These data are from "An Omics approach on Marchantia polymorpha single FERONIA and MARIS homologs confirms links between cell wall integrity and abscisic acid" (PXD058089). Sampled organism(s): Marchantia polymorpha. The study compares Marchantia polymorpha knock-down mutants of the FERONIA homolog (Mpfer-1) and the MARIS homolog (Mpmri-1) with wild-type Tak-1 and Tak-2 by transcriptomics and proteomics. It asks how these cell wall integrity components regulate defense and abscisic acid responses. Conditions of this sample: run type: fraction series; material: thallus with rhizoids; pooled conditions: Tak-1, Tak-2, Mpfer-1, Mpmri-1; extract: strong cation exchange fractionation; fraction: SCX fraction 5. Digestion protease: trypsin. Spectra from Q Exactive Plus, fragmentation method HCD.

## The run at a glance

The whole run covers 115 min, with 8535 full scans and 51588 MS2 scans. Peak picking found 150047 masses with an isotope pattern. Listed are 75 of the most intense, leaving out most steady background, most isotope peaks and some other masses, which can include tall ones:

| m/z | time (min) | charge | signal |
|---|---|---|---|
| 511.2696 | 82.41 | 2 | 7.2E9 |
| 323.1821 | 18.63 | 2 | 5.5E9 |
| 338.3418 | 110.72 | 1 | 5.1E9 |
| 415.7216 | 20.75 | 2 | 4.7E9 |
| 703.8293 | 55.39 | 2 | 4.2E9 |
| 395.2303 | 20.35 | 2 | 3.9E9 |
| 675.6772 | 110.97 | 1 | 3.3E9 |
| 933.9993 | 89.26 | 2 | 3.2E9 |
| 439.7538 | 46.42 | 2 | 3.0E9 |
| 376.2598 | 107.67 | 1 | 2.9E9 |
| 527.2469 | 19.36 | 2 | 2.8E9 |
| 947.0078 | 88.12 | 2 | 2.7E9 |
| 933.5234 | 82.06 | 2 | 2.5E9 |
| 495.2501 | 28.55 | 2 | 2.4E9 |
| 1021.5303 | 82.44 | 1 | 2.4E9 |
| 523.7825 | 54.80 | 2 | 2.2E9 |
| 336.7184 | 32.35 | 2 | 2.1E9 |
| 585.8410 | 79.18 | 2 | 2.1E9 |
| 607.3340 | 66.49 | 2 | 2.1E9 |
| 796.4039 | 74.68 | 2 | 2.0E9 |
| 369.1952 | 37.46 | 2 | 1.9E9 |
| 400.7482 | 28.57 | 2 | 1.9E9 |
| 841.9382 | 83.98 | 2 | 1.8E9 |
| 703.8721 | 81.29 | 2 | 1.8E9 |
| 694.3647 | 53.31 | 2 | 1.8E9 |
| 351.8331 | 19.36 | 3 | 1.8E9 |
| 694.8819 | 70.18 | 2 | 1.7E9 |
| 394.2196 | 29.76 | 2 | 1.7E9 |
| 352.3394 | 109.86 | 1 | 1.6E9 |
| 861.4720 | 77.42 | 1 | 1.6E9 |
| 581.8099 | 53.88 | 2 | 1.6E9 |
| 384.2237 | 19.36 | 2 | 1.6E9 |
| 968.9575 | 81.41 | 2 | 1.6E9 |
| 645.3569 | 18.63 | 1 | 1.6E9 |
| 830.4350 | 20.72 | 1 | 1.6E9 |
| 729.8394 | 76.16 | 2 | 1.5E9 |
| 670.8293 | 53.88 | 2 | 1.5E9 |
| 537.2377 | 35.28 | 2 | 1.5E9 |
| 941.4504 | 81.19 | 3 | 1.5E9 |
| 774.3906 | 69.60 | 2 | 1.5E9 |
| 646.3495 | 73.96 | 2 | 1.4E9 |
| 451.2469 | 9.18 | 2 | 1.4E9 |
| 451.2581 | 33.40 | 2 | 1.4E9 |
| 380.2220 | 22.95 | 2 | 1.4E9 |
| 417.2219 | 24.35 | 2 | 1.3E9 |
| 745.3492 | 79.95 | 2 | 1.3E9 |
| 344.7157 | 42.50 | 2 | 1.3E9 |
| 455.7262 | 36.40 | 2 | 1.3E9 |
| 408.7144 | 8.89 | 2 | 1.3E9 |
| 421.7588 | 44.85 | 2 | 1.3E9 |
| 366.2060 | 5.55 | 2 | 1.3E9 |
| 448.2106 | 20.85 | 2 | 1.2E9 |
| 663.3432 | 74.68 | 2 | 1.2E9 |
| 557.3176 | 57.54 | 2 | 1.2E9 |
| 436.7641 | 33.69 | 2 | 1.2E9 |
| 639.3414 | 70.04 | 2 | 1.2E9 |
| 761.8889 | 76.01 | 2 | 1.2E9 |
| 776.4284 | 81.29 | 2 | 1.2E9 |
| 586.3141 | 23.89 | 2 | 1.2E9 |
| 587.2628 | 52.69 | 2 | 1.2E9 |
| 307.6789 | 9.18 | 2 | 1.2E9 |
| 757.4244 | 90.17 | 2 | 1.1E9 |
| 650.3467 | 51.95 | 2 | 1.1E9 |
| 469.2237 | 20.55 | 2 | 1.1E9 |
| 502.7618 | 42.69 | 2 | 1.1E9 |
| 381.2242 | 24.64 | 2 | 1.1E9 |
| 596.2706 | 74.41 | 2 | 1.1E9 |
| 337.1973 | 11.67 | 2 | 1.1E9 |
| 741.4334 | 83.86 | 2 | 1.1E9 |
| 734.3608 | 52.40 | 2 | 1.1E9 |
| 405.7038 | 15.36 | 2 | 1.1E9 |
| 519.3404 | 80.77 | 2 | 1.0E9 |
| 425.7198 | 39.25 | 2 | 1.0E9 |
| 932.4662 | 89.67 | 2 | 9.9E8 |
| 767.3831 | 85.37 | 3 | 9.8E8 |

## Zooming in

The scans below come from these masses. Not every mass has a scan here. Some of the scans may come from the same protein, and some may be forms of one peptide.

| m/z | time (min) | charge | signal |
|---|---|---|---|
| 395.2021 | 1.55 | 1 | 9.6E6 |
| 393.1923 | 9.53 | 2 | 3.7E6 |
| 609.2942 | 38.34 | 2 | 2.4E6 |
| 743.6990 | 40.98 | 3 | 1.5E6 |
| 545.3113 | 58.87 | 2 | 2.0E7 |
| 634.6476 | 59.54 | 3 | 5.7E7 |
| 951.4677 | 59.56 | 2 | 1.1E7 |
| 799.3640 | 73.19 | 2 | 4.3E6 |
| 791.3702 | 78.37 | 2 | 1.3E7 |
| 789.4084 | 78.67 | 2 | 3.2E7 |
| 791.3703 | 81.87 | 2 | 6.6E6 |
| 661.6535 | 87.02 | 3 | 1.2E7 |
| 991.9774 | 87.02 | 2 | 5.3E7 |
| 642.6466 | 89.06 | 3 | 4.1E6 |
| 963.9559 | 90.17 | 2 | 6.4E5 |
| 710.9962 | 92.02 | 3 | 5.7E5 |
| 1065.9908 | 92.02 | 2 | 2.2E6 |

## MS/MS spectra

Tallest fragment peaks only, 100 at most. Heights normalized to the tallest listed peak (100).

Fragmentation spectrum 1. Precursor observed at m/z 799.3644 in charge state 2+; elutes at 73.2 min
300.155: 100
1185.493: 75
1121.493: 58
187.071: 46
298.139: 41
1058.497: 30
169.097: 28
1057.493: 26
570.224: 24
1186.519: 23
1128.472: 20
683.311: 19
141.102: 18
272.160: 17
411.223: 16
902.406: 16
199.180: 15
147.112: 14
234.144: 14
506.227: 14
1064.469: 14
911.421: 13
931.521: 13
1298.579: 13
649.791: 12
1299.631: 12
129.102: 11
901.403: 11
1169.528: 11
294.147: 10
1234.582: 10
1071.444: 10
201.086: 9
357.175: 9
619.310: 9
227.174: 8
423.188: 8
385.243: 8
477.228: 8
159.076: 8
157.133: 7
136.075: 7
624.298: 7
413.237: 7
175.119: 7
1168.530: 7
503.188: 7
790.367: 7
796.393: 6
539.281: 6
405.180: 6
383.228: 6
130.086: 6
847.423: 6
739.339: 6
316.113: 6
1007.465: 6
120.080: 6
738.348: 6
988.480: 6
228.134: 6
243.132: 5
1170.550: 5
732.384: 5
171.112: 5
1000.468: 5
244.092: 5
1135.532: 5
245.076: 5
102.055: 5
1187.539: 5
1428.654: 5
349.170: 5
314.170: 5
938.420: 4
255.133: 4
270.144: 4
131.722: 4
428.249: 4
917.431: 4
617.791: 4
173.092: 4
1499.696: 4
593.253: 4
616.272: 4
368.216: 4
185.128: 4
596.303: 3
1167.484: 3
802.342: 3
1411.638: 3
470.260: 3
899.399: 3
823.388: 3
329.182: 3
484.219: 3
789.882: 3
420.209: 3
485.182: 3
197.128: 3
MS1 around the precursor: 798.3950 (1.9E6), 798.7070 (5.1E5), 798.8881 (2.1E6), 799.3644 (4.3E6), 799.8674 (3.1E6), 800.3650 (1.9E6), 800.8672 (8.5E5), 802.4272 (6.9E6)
Rank 1: GELLGGC(cam)DIIM(ox)EM(ox)K, probability 99%
Fragment assignments:
ion	m/z
imm. E	102.06
y1-18	129.10
y1-17	130.09
y1	147.11
a2	159.08
b2	187.07
internal-LGG	228.13
a3	272.16
y2	294.15
b3	300.16
a4	385.24
y3-18	405.18
b4	413.24
y3	423.19
b5	470.26
y4-64	506.23
y4	570.22
y10^2	593.25
y11-64^2	617.79
y5-64	619.31
y11^2	649.79
y5	683.31
p-18^2	790.37
y6	796.39
b8	802.34
y7-64	847.42
y7	911.42
y9-64	1064.47
y8	1071.44
y10-64	1121.49
y9	1128.47
y10-18	1167.48
y10	1185.49
y11-64	1234.58
y11	1298.58

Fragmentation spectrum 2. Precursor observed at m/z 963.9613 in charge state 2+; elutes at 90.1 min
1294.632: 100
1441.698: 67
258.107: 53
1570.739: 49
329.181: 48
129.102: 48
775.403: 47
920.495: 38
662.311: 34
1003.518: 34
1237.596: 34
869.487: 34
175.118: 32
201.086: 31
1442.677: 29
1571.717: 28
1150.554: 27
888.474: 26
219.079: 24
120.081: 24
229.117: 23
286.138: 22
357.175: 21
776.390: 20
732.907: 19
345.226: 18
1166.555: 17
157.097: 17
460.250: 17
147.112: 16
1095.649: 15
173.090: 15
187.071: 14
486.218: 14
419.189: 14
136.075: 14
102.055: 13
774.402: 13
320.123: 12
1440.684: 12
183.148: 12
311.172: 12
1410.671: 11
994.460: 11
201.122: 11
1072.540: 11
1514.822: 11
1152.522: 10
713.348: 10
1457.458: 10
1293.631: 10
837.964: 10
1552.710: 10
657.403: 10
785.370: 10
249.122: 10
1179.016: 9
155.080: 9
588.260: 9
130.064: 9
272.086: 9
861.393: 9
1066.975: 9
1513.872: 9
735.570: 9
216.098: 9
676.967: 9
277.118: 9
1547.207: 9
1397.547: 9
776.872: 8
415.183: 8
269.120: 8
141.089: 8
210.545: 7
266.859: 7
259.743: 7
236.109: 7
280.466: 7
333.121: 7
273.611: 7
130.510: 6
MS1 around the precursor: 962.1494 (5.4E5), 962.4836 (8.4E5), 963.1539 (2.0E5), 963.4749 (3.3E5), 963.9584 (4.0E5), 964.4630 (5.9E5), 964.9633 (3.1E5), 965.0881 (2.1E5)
Rank 1: AEGVEFGSFDILSN(deam)DAVR, probability 98%
Fragment assignments:
ion	m/z
imm. E	102.06
imm. F	120.08
internal-GV-28	129.10
internal-GV	157.10
a2	173.09
y1	175.12
internal-EG	187.07
b2	201.09
internal-LS	201.12
internal-VE	229.12
internal-EF-28	249.12
b3	258.11
internal-EF	277.12
internal-EGV	286.14
a4	329.18
y3	345.23
b4	357.18
internal-EGVE	415.18
y4	460.25
b5	486.22
y6	662.31
y7	775.40
y14-18^2	776.87
y8	888.47
y9	1003.52
y10	1150.55
b11	1152.52
y11	1237.60
y12	1294.63
y13	1441.70
y14-18	1552.71
y14	1570.74

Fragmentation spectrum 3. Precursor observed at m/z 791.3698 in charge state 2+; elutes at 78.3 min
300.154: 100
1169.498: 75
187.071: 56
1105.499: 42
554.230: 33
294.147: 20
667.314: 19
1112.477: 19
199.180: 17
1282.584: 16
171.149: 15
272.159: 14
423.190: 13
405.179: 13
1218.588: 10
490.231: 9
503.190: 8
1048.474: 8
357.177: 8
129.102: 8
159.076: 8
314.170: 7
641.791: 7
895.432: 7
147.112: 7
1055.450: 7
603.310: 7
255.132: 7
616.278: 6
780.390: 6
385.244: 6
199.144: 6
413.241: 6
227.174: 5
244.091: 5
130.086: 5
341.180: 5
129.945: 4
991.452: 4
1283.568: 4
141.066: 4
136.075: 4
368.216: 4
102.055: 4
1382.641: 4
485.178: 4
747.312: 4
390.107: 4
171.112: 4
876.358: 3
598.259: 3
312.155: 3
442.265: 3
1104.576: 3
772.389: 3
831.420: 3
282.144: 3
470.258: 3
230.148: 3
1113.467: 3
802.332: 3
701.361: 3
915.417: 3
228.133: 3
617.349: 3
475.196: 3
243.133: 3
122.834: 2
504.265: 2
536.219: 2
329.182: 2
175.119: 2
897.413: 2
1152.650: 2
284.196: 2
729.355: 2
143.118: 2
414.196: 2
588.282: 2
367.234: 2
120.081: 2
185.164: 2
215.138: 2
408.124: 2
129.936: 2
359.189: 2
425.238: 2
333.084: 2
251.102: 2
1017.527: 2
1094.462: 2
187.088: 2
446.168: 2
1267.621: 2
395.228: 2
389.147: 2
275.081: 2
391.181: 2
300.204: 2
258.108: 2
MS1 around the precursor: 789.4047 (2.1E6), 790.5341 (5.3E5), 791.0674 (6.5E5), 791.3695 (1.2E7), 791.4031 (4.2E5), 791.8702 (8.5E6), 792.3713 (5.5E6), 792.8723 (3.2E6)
Against scan 1, this peptide measures about 15.99 Da lighter. Shared peaks include scan 1's b2, b3, b4, b5, b8, y1, y2 and y3. Shifted by that mass: scan 1's y4 to 554.23, y5 to 667.31, y6 to 780.39, y7 to 895.43, y8 to 1055.45.
Rank 1: GELLGGC(cam)DIIMEM(ox)K, probability 99%
Fragment assignments:
ion	m/z
imm. E	102.06
y1-18	129.10
y1-17	130.09
internal-LG-28	143.12
y1	147.11
a2	159.08
internal-LG	171.11
b2	187.07
internal-LL-28	199.18
internal-EL-28	215.14
internal-LL	227.17
internal-LGG	228.13
y2-64	230.15
internal-EL	243.13
a3	272.16
internal-GGC(cam)	275.08
b3-18	282.14
internal-LLG	284.20
y2	294.15
b3	300.15
internal-GC(cam)D	333.08
y3-64	359.19
a4	385.24
internal-C(cam)DI	389.15
internal-GGC(cam)D	390.11
b4-18	395.23
y3-18	405.18
internal-MEM(ox)	408.12
b4	413.24
y3	423.19
a5	442.27
internal-GC(cam)DI	446.17
b5	470.26
y4-64	490.23
y4-18	536.22
y4	554.23
y11^2	641.79
y5	667.31
y6	780.39
b8	802.33
y7	895.43
b9-18	897.41
b9	915.42
y8-64	991.45
y9-64	1048.47
y8	1055.45
y9-18	1094.46
y10-64	1105.50
y9	1112.48
y10	1169.50
y11-64	1218.59
y11	1282.58

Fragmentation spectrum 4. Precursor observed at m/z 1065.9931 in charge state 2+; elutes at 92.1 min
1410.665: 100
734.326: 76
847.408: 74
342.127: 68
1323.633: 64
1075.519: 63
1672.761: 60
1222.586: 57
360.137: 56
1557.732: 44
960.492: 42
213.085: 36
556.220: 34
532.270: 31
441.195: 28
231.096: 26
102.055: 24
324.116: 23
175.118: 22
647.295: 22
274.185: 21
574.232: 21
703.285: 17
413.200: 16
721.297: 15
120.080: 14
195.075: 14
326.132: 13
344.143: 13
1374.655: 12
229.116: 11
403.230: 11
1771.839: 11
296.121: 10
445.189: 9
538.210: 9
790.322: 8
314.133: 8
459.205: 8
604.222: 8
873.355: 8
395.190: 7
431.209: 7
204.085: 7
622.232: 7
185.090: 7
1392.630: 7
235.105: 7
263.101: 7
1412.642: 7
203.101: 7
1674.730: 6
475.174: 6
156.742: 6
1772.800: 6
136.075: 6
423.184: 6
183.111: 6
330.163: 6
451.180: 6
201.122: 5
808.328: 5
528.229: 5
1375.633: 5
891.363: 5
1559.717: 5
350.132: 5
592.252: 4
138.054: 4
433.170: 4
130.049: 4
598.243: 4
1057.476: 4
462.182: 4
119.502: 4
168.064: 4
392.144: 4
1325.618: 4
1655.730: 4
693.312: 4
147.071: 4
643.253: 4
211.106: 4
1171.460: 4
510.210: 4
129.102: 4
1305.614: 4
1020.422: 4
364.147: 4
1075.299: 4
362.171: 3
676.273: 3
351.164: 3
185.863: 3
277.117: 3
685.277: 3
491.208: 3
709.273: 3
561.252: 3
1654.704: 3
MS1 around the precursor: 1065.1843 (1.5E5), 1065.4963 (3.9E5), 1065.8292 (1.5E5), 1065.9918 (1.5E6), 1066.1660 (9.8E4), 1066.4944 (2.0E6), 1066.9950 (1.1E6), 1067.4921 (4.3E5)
Rank 1: ETEVDFSTFDILSDEEVR, probability 99%
Fragment assignments:
ion	m/z
a1	102.06
imm. F	120.08
y1	175.12
internal-LS-18	183.11
internal-LS	201.12
a2	203.10
internal-EV-18	211.11
b2-18	213.09
internal-EV	229.12
b2	231.10
internal-FS	235.11
internal-DF	263.10
y2	274.19
internal-EVD-18	326.13
internal-TEV	330.16
b3-18	342.13
internal-EVD	344.14
internal-DFS	350.13
b3	360.14
internal-VDF	362.17
internal-TFD	364.15
y3	403.23
a4	431.21
b4-18	441.20
internal-TEVD	445.19
internal-DFST	451.18
b4	459.21
internal-EVDF	491.21
y4	532.27
b5-18	556.22
b5	574.23
y5	647.30
b6-18	703.29
b6	721.30
y6	734.33
b7-18	790.32
b7	808.33
y7	847.41
b8-18	891.36
y8	960.49
p-17^2	1057.48
y9	1075.52
b10	1171.46
y10	1222.59
y11-18	1305.61
y11	1323.63
y12	1410.67
y13	1557.73
y14-17	1655.73
y14	1672.76
y15	1771.84

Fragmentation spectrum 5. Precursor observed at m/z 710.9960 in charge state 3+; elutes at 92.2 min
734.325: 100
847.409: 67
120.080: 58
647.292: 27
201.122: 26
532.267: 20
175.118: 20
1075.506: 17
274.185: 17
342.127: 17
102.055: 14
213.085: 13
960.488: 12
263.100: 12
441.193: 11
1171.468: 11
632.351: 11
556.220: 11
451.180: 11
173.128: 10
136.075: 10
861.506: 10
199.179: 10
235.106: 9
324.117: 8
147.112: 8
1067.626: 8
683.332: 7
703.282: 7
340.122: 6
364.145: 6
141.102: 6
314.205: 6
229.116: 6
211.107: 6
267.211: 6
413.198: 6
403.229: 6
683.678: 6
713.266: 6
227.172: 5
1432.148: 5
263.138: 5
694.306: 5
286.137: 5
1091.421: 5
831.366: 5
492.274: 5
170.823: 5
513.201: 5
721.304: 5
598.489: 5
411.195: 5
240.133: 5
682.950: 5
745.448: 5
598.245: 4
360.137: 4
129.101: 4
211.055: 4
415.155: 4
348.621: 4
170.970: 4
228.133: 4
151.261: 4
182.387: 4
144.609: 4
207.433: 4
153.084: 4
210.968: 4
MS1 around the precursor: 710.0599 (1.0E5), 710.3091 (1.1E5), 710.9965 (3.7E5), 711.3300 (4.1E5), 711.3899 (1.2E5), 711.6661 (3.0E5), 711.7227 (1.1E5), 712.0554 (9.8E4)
The same neutral mass as scan 4, at another charge and at about the same time. Recurring here: that scan's y2, y3, y4, y5, y6, y7, y8 and y9.
Rank 1: ETEVDFSTFDILSDEEVR, probability 99%
Fragment assignments:
ion	m/z
a1	102.06
imm. F	120.08
internal-LS-28	173.13
y1	175.12
internal-IL-28	199.18
internal-LS	201.12
internal-EV-18	211.11
b2-18	213.09
internal-IL	227.17
internal-EV	229.12
internal-FS	235.11
internal-DF	263.10
y2	274.19
internal-ILS	314.21
b3-18	342.13
b3	360.14
internal-TFD	364.15
y3	403.23
b4-18	441.19
internal-DFST	451.18
y4	532.27
b5-18	556.22
y5	647.29
b6-18	703.28
b6	721.30
y6	734.33
y7	847.41
y8	960.49
y9	1075.51
b10	1171.47

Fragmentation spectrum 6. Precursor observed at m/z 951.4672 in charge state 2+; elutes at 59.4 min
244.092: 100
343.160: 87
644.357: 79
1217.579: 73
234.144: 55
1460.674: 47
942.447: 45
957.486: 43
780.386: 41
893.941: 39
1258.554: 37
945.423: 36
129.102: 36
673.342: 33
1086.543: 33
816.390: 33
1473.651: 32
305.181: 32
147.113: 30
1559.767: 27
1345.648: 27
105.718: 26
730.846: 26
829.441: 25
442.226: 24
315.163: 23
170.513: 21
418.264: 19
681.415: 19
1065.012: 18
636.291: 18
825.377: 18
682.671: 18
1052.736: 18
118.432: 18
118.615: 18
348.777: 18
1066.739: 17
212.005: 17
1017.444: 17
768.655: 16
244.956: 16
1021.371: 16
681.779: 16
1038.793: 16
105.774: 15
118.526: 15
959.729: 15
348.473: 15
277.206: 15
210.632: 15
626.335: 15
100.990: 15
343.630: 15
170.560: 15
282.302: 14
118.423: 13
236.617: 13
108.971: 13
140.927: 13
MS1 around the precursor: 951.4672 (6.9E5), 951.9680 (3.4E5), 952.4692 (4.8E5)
Rank 1: DGAVVDKMEGANAPELASK, probability 99%
Fragment assignments:
ion	m/z
y1-18	129.10
y1	147.11
y2	234.14
b3	244.09
y3	305.18
a4	315.16
b4	343.16
y4	418.26
b5	442.23
y6	644.36
y13^2	673.34
y14^2	730.85
y15^2	780.39
b8	816.39
y8	829.44
y18^2	893.94
p-18^2	942.45
b9	945.42
y10	957.49
y11	1086.54
y12	1217.58
b13	1258.55
y15	1559.77

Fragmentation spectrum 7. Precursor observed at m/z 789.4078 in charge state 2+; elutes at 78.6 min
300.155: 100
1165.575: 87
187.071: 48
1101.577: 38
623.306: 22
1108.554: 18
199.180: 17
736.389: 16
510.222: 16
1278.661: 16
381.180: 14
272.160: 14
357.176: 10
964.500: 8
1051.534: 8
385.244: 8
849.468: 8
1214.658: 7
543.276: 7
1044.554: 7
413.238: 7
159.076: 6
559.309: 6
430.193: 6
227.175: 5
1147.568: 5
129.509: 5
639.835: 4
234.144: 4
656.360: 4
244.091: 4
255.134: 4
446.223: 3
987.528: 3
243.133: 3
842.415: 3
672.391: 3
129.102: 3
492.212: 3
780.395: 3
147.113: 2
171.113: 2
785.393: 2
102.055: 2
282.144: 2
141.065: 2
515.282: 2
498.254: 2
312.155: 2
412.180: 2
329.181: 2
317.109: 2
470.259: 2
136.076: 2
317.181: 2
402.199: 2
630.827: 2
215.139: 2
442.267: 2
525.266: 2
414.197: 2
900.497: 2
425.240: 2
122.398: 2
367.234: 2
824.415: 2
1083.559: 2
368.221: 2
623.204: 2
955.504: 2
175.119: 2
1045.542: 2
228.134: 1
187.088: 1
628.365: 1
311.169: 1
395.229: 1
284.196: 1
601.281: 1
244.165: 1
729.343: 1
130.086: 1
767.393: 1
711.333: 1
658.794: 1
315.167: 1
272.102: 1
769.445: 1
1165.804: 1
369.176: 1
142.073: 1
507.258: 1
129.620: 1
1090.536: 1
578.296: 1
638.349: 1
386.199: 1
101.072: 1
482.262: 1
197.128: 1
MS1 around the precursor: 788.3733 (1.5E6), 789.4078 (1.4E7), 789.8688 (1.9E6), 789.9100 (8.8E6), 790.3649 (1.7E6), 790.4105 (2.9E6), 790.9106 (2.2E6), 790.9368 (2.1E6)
Rank 1: GELIGGSDIILEM(ox)SK, probability 99%
Fragment assignments:
ion	m/z
imm. E	102.06
y1-18	129.10
y1-17	130.09
y1	147.11
a2	159.08
internal-IG	171.11
b2	187.07
internal-LI-28	199.18
internal-EL-28	215.14
internal-LI	227.18
internal-IGG	228.13
y2	234.14
internal-EL	243.13
a3	272.16
b3-18	282.14
internal-LIG	284.20
b3	300.16
internal-IGGS	315.17
internal-GGSD	317.11
y3-64	317.18
y3	381.18
a4	385.24
b4-18	395.23
b4	413.24
y7^2	425.24
a5	442.27
y4-64	446.22
b5	470.26
y4-18	492.21
y4	510.22
y5-64	559.31
y5	623.31
y12-18^2	630.83
y12^2	639.84
y6-64	672.39
b8-18	711.33
b8	729.34
y6	736.39
p-18^2	780.40
b9-18	824.42
b9	842.42
y7	849.47
y8-64	900.50
b10	955.50
y8	964.50
y9-64	987.53
y10-64	1044.55
y9	1051.53
y10-18	1090.54
y11-64	1101.58
y10	1108.55
y11-18	1147.57
y11	1165.58
y12-64	1214.66
y12	1278.66

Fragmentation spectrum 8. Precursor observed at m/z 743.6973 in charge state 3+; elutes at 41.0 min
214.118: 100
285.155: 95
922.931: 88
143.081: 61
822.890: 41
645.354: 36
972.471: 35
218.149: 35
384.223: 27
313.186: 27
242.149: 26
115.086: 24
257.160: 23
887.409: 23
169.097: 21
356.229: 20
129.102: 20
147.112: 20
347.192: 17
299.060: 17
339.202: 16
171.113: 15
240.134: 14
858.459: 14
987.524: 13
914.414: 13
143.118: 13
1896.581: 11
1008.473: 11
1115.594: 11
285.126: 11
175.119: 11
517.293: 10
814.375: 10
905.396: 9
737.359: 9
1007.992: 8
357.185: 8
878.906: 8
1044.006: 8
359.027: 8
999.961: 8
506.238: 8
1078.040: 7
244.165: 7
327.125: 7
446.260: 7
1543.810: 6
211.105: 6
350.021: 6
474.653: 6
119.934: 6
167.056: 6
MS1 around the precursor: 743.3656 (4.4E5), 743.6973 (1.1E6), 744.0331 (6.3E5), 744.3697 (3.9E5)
Rank 1: AAAAVAEGNDNEKENVGAAVEAK at M+1, probability 99%
Fragment assignments:
ion	m/z
a2	115.09
y1-18	129.10
b2	143.08
internal-AV-28	143.12
y1	147.11
internal-AV	171.11
b3	214.12
y2	218.15
internal-AAV	242.15
a4	257.16
b4	285.16
internal-AAAV	313.19
y3	347.19
a5	356.23
b5	384.22
y4	446.26
y5	517.29
y7	645.35
y14^2	737.36
y16-17^2	814.38
y16^2	822.89
y9	858.46
y17-17^2	878.91
y17^2	887.41
y18-17^2	914.41
y18^2	922.93
y19^2	972.47
y20^2	1007.99
y11	1115.59

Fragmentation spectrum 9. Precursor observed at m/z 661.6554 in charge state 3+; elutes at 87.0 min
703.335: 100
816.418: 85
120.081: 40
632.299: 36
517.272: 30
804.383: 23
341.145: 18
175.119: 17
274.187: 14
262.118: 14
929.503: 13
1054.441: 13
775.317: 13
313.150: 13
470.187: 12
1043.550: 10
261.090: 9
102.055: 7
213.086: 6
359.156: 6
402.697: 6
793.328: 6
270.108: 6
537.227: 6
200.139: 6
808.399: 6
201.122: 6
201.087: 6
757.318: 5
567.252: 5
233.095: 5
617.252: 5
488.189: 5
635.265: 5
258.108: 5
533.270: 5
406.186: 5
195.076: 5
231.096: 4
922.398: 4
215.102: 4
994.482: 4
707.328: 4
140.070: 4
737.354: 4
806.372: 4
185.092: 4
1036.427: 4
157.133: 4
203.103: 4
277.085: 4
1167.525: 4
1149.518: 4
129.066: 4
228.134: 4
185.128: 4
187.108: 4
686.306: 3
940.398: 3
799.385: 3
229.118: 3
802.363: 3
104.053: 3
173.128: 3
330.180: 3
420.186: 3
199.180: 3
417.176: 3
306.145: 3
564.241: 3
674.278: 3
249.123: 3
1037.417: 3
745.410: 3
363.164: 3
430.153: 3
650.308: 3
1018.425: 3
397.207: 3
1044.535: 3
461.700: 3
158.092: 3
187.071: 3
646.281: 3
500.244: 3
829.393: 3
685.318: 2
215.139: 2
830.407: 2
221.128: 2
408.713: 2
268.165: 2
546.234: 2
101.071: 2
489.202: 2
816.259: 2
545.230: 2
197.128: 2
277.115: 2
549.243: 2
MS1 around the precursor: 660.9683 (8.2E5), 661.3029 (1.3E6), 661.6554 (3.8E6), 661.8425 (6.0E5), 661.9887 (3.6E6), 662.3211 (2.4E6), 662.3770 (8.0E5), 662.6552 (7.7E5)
Rank 1: ETGAEFGTFNILADNEVR, probability 99%
Fragment assignments:
ion	m/z
internal-GA-28	101.07
a1	102.06
imm. F	120.08
internal-GA	129.07
internal-LA-28	157.13
y1-17	158.09
y1	175.12
internal-LA	185.13
internal-AD	187.07
internal-NI-28	200.14
internal-AE	201.09
internal-EV-28	201.12
a2	203.10
b2-18	213.09
internal-TF-28	221.13
internal-NI	228.13
internal-EV	229.12
b2	231.10
internal-TF	249.12
internal-GAE	258.11
internal-FN	262.12
b3-18	270.11
y2	274.19
internal-EF	277.12
internal-FGT	306.15
b4-18	341.15
b4	359.16
internal-TFN	363.16
y7^2	408.71
internal-GTFN	420.19
internal-ADNE	430.15
b5-18	470.19
y4-17	500.24
y4	517.27
b6-18	617.25
y5	632.30
b6	635.27
b7-18	674.28
y6-18	685.32
y6-17	686.31
y6	703.34
b8-18	775.32
b8	793.33
y7-17	799.39
y14-17^2	804.38
y7	816.42
b9-18	922.40
y8	929.50
b9	940.40
b10-18	1036.43
b10-17	1037.42
y9	1043.55
b10	1054.44
b11-18	1149.52
b11	1167.53
Probable co-eluting peptide: MELDLAEVEM(ox)PGLMAC(cam)R, charge 3, m/z 660.97; its peaks: b2 261.09, y3 406.19, b4 489.20, y4 537.23, y5 650.31, y6 707.33, b7 802.36

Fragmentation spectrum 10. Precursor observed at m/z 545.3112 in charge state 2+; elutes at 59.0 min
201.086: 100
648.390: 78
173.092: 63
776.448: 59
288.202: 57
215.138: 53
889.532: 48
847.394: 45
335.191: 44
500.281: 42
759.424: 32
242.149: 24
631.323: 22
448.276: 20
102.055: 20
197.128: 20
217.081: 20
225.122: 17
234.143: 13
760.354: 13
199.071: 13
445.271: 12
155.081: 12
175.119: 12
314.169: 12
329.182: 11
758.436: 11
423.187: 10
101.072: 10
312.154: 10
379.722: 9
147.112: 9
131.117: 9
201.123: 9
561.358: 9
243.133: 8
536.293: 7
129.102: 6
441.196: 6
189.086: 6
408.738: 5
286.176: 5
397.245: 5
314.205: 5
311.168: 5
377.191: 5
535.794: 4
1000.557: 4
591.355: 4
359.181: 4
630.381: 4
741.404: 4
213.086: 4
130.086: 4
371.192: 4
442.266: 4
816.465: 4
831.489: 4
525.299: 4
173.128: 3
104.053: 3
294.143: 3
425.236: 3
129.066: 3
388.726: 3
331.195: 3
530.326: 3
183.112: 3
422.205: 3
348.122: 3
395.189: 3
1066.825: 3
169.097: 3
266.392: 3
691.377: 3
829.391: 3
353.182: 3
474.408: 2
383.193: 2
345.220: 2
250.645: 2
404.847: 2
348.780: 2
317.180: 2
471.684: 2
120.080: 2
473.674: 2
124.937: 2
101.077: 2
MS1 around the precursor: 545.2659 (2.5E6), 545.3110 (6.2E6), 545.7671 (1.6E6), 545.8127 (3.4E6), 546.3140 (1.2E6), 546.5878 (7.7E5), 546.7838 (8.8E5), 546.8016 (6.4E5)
Rank 1: AEIQSLITSK, probability 99%
Fragment assignments:
ion	m/z
imm. Q	101.07
imm. E	102.06
y1-18	129.10
y1-17	130.09
y1	147.11
a2	173.09
internal-SL-28	173.13
internal-SL-18	183.11
internal-TS	189.09
internal-IT-18	197.13
b2	201.09
internal-SL	201.12
internal-IT	215.14
internal-EI-18	225.12
y2	234.14
internal-IQ	242.15
internal-EI	243.13
a3	286.18
internal-IQS-18	311.17
b3	314.17
internal-SLI	314.21
y3-18	317.18
internal-IQS	329.18
y3	335.19
internal-EIQ-18	353.18
internal-EIQ	371.19
y7-18^2	379.72
y7^2	388.73
internal-IQSL	442.27
y8^2	445.27
y4	448.28
y5	561.36
y6-18	630.38
y6	648.39
y7-18	758.44
y7-17	759.42
y7	776.45
y8	889.53
y9-18	1000.56

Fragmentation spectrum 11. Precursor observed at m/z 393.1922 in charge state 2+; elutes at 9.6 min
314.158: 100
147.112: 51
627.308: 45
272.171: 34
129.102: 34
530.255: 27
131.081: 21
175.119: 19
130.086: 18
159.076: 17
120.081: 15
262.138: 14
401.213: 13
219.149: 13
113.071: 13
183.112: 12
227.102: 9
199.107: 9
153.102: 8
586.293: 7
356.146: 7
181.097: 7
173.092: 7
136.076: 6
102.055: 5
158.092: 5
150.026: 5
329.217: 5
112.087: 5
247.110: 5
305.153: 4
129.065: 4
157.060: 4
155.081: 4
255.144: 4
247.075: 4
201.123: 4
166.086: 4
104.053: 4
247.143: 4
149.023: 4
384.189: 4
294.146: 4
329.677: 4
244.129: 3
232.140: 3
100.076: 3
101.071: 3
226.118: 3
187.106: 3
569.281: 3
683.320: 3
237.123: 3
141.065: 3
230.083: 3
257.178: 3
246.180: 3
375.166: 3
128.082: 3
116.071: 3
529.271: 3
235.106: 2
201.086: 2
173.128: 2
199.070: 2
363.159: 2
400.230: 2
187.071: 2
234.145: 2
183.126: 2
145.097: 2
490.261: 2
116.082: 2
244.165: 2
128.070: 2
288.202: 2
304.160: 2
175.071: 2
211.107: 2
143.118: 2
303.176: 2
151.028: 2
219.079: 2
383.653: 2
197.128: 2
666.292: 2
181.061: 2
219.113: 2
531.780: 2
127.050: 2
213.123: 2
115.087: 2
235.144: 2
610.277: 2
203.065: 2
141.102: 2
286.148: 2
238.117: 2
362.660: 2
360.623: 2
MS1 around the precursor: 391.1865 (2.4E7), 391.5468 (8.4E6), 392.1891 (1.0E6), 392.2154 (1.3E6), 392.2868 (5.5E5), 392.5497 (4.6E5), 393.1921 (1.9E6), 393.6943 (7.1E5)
Rank 1: GTPEEPR, probability 98%
Fragment assignments:
ion	m/z
imm. E	102.06
imm. R-17	112.09
a2	131.08
b2-18	141.07
y1-17	158.09
b2	159.08
y1	175.12
internal-TP-18	181.10
internal-TP	199.11
internal-PE	227.10
b3-18	238.12
y2-17	255.14
y2	272.17
y5-18^2	305.15
y5^2	314.16
internal-PEE	356.15
p-18^2	384.19
y3	401.21
y4	530.26
y5-17	610.28
y5	627.31

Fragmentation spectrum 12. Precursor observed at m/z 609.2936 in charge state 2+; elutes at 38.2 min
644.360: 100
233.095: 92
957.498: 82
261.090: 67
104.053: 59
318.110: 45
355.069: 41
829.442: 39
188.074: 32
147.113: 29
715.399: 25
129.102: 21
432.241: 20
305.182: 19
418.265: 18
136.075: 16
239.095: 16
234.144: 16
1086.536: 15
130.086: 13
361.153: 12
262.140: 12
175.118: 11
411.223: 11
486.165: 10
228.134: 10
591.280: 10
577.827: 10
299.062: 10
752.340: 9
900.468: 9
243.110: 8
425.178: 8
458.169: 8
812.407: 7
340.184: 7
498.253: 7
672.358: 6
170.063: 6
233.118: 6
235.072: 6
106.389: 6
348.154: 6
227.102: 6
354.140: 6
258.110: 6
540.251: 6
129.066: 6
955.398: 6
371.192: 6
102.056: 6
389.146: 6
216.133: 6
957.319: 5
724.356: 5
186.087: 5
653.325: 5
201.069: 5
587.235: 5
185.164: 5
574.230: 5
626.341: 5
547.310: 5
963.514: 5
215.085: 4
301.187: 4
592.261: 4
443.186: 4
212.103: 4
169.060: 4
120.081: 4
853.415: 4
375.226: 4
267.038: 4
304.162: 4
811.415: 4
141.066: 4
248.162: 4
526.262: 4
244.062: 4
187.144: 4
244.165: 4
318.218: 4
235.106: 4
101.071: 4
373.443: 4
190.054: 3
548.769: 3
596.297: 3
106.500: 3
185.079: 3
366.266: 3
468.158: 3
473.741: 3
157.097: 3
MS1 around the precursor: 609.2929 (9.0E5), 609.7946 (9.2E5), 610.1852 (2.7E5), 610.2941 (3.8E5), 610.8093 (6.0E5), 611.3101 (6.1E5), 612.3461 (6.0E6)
Against scan 6, the neutral mass is about 684.35 Da lighter. The peaks in common include scan 6's y1, y2, y3, y4, y6, y8, y10 and y11.
Rank 1: MEGANAPELASK, probability 99%
Fragment assignments:
ion	m/z
internal-GA-28	101.07
imm. E	102.06
imm. M	104.05
internal-GA	129.07
y1-18	129.10
y1-17	130.09
y1	147.11
internal-AN	186.09
y2-18	216.13
internal-PE	227.10
a2	233.10
y2	234.14
internal-GAN	243.11
internal-EGA	258.11
b2	261.09
y3	305.18
b3	318.11
internal-PEL	340.18
a4	361.15
b4	389.15
internal-APEL	411.22
y4	418.27
b5-17	486.17
internal-PELAS	498.25
y5	547.31
b6	574.23
y6-18	626.34
y6	644.36
y7	715.40
y8-18	811.42
y8-17	812.41
y8	829.44
y9	900.47
y10	957.50
y11	1086.54

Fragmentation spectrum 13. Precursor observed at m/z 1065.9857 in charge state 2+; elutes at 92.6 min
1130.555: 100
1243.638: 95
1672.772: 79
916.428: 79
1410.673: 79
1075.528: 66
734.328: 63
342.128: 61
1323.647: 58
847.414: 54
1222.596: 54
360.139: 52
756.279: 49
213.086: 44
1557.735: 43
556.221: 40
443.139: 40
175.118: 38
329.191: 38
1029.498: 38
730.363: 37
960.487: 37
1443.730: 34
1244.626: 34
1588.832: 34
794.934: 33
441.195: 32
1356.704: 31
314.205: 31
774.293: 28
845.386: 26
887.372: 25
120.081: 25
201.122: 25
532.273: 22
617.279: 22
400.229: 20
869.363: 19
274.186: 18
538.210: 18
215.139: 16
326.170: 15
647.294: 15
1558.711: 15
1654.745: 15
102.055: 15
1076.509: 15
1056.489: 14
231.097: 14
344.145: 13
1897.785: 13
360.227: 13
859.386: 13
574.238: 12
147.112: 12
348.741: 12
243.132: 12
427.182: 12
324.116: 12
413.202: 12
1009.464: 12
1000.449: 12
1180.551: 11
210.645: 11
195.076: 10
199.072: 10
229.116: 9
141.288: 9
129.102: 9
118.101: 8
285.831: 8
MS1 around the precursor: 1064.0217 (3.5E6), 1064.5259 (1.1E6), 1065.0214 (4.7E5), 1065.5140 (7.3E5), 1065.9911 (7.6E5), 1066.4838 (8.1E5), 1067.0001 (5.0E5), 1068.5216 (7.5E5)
Same neutral mass as scan 5, at another charge and at about the same time. Shared peaks include that scan's y1, y2, y4, y5, y6, y7, y8 and y9.
Rank 1: ETEVDFSTFDILSDEEVR, probability 99%
Fragment assignments:
ion	m/z
a1	102.06
imm. F	120.08
y1	175.12
internal-LS	201.12
b2-18	213.09
internal-EV	229.12
b2	231.10
y2	274.19
internal-ILS	314.21
b3-18	342.13
internal-EVD	344.15
b3	360.14
b4-18	441.20
y4	532.27
b5-18	556.22
b5	574.24
y5	647.29
y6	734.33
y7	847.41
y8	960.49
y9	1075.53
y10	1222.60
y11	1323.65
y12	1410.67
y13	1557.74
y14-18	1654.75
y14	1672.77

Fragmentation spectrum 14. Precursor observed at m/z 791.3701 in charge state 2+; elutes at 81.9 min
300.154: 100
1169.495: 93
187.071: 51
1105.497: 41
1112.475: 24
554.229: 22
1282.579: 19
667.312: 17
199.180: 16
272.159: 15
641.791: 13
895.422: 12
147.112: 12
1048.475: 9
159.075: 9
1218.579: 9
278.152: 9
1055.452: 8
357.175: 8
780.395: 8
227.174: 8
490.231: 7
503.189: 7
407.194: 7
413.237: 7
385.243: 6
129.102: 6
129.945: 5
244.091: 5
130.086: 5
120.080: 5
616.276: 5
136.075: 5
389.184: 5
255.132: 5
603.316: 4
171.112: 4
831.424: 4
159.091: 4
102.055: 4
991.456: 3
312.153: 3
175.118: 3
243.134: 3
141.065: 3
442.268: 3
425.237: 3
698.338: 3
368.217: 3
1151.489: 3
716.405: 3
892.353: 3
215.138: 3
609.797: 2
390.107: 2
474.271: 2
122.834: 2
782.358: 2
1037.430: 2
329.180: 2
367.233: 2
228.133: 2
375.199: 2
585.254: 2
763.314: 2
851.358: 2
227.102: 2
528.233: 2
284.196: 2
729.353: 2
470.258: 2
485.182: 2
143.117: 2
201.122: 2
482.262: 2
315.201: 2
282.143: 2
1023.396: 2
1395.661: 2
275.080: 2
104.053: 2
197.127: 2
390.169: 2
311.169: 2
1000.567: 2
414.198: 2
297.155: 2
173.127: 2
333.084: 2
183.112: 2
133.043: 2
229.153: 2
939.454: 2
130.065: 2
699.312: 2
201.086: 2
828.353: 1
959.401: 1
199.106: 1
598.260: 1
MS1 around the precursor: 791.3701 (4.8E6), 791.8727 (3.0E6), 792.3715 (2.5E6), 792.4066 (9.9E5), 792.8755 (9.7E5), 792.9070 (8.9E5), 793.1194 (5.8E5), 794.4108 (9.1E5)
Same precursor as scan 3, but 4 min later. A modification may sit on another residue here, which would move the fragments between the two sites. Shared peaks include scan 3's y5, y6, y7, y8, y9, y10, y11 and y11^2.
Rank 1: GELLGGC(cam)DIIM(ox)EMK, probability 99%
Fragment assignments:
ion	m/z
imm. E	102.06
imm. M	104.05
y1-18	129.10
y1-17	130.09
imm. C(cam)	133.04
internal-LG-28	143.12
y1	147.11
a2	159.08
internal-LG	171.11
b2	187.07
internal-LL-28	199.18
internal-EL-28	215.14
internal-LL	227.17
internal-LGG	228.13
internal-EL	243.13
a3	272.16
internal-GGC(cam)	275.08
y2	278.15
b3-18	282.14
internal-LLG	284.20
b3	300.15
internal-GC(cam)D	333.08
a4	385.24
y3-18	389.18
internal-GGC(cam)D	390.11
y3-17	390.17
y3	407.19
b4	413.24
b5	470.26
y4-64	490.23
y8^2	528.23
y4	554.23
y10^2	585.25
y5-64	603.32
y11-64^2	609.80
y11^2	641.79
y5	667.31
y12^2	698.34
y6	780.40
p-18^2	782.36
y7-64	831.42
y7	895.42
y8-64	991.46
y9-64	1048.48
y8	1055.45
y10-64	1105.50
y9	1112.48
y10-18	1151.49
y10	1169.50
y11-64	1218.58
y11	1282.58
y12	1395.66

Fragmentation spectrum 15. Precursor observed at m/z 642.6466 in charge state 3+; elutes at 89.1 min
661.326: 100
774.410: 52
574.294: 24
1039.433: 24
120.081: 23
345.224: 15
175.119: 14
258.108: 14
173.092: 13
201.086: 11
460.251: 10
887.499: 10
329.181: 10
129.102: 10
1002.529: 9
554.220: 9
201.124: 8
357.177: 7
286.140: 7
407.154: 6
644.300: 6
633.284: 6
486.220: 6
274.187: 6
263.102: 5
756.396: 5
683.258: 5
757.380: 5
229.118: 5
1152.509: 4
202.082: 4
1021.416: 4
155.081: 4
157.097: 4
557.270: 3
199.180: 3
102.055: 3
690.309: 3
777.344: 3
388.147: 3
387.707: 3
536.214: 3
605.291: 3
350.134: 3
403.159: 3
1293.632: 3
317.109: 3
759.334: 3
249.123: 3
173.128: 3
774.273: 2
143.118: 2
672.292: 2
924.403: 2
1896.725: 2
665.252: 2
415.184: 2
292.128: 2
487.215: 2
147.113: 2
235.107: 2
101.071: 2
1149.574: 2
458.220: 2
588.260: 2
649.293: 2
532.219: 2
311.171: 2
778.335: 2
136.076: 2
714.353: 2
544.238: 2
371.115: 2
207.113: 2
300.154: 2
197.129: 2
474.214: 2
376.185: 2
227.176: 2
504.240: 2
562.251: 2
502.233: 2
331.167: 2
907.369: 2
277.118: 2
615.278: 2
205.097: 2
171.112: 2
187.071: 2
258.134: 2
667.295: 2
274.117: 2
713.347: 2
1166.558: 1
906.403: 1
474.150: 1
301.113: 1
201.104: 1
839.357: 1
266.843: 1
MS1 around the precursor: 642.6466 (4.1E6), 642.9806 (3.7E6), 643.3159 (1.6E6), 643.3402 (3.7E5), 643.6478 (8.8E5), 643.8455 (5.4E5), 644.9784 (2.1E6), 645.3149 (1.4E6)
Against scan 2, this peptide measures about 0.99 Da lighter. The peaks in common include that scan's b2, b3, b4, b5, b11, y1, y3 and y4. Shifted by that mass: scan 2's y6 to 661.33, y7 to 774.41, y8 to 887.50, y9 to 1002.53, y12 to 1293.63.
Rank 1: AEGVEFGSFDILSNDAVR, probability 99%
Fragment assignments:
ion	m/z
imm. E	102.06
imm. F	120.08
internal-GV-28	129.10
internal-AV-28	143.12
internal-GV	157.10
internal-AV	171.11
a2	173.09
internal-LS-28	173.13
y1	175.12
internal-EG	187.07
internal-IL-28	199.18
b2	201.09
internal-LS	201.12
internal-SN	202.08
internal-FG	205.10
internal-SF-28	207.11
internal-IL	227.18
internal-VE	229.12
internal-SF	235.11
internal-EF-28	249.12
b3	258.11
internal-FD	263.10
internal-FGS-18	274.12
y2	274.19
internal-EF	277.12
internal-EGV	286.14
internal-FGS	292.13
internal-NDA	301.11
internal-SND	317.11
a4	329.18
y6^2	331.17
y3	345.22
internal-SFD	350.13
b4	357.18
internal-VEF	376.19
y7^2	387.71
internal-SNDA	388.15
internal-GSFD	407.15
internal-EGVE	415.18
y4	460.25
b5	486.22
y5-17	557.27
y5	574.29
a6	605.29
b6-18	615.28
b6	633.28
y6-17	644.30
y6	661.33
b7-18	672.29
b7	690.31
y7-18	756.40
y7-17	757.38
b8-18	759.33
y7	774.41
b8	777.34
y8	887.50
b9-18	906.40
b9	924.40
y9	1002.53
b10-18	1021.42
b10	1039.43
b11	1152.51
y12	1293.63

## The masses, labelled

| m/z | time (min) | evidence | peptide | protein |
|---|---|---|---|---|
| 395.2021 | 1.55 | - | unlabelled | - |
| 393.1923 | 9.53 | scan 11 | GTPEEPR | Thioredoxin domain-containing protein (A0A176VHX6) |
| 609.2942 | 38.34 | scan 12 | MEGANAPELASK | Thioredoxin domain-containing protein (A0A176VHX6) |
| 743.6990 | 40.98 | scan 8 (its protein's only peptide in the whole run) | AAAAVAEGNDNEKENVGAAVEAK at M+1 | HMG box domain-containing protein (A0A176W6I5) (rests on one peptide) |
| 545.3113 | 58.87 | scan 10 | AEIQSLITSK | Thioredoxin domain-containing protein (A0A176VHX6) |
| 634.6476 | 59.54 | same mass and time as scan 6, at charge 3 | DGAVVDKMEGANAPELASK | Thioredoxin domain-containing protein (A0A176VHX6) |
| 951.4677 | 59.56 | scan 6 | DGAVVDKMEGANAPELASK | Thioredoxin domain-containing protein (A0A176VHX6) |
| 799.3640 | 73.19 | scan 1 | GELLGGC(cam)DIIM(ox)EM(ox)K | Thioredoxin domain-containing protein (A0A176VHX6) |
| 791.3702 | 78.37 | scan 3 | GELLGGC(cam)DIIMEM(ox)K | Thioredoxin domain-containing protein (A0A176VHX6) |
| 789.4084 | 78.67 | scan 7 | GELIGGSDIILEM(ox)SK | Thioredoxin domain-containing protein (A0A176VHX6) |
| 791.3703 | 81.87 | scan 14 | GELLGGC(cam)DIIM(ox)EMK | Thioredoxin domain-containing protein (A0A176VHX6) |
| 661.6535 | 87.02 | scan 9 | ETGAEFGTFNILADNEVR | Thioredoxin domain-containing protein (A0A176VHX6) |
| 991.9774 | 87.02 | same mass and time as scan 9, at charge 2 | ETGAEFGTFNILADNEVR | Thioredoxin domain-containing protein (A0A176VHX6) |
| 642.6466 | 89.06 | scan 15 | AEGVEFGSFDILSNDAVR | Thioredoxin domain-containing protein (A0A176VHX6) |
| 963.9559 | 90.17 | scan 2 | AEGVEFGSFDILSN(deam)DAVR | Thioredoxin domain-containing protein (A0A176VHX6) |
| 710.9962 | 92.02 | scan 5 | ETEVDFSTFDILSDEEVR | Thioredoxin domain-containing protein (A0A176VHX6) |
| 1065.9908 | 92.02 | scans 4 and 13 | ETEVDFSTFDILSDEEVR | Thioredoxin domain-containing protein (A0A176VHX6) |

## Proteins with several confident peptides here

- Scans 1, 2, 3, 4, 5, 6, 7, 9, 10, 11, 12, 13, 14 and 15: 9 peptides of Thioredoxin domain-containing protein (AXG93_17s1020, A0A176VHX6). These scans cover residues 85-103, 162-171, 198-215, 234-248, 312-318, 331-348, 438-455 and 474-487 of its 498 residues.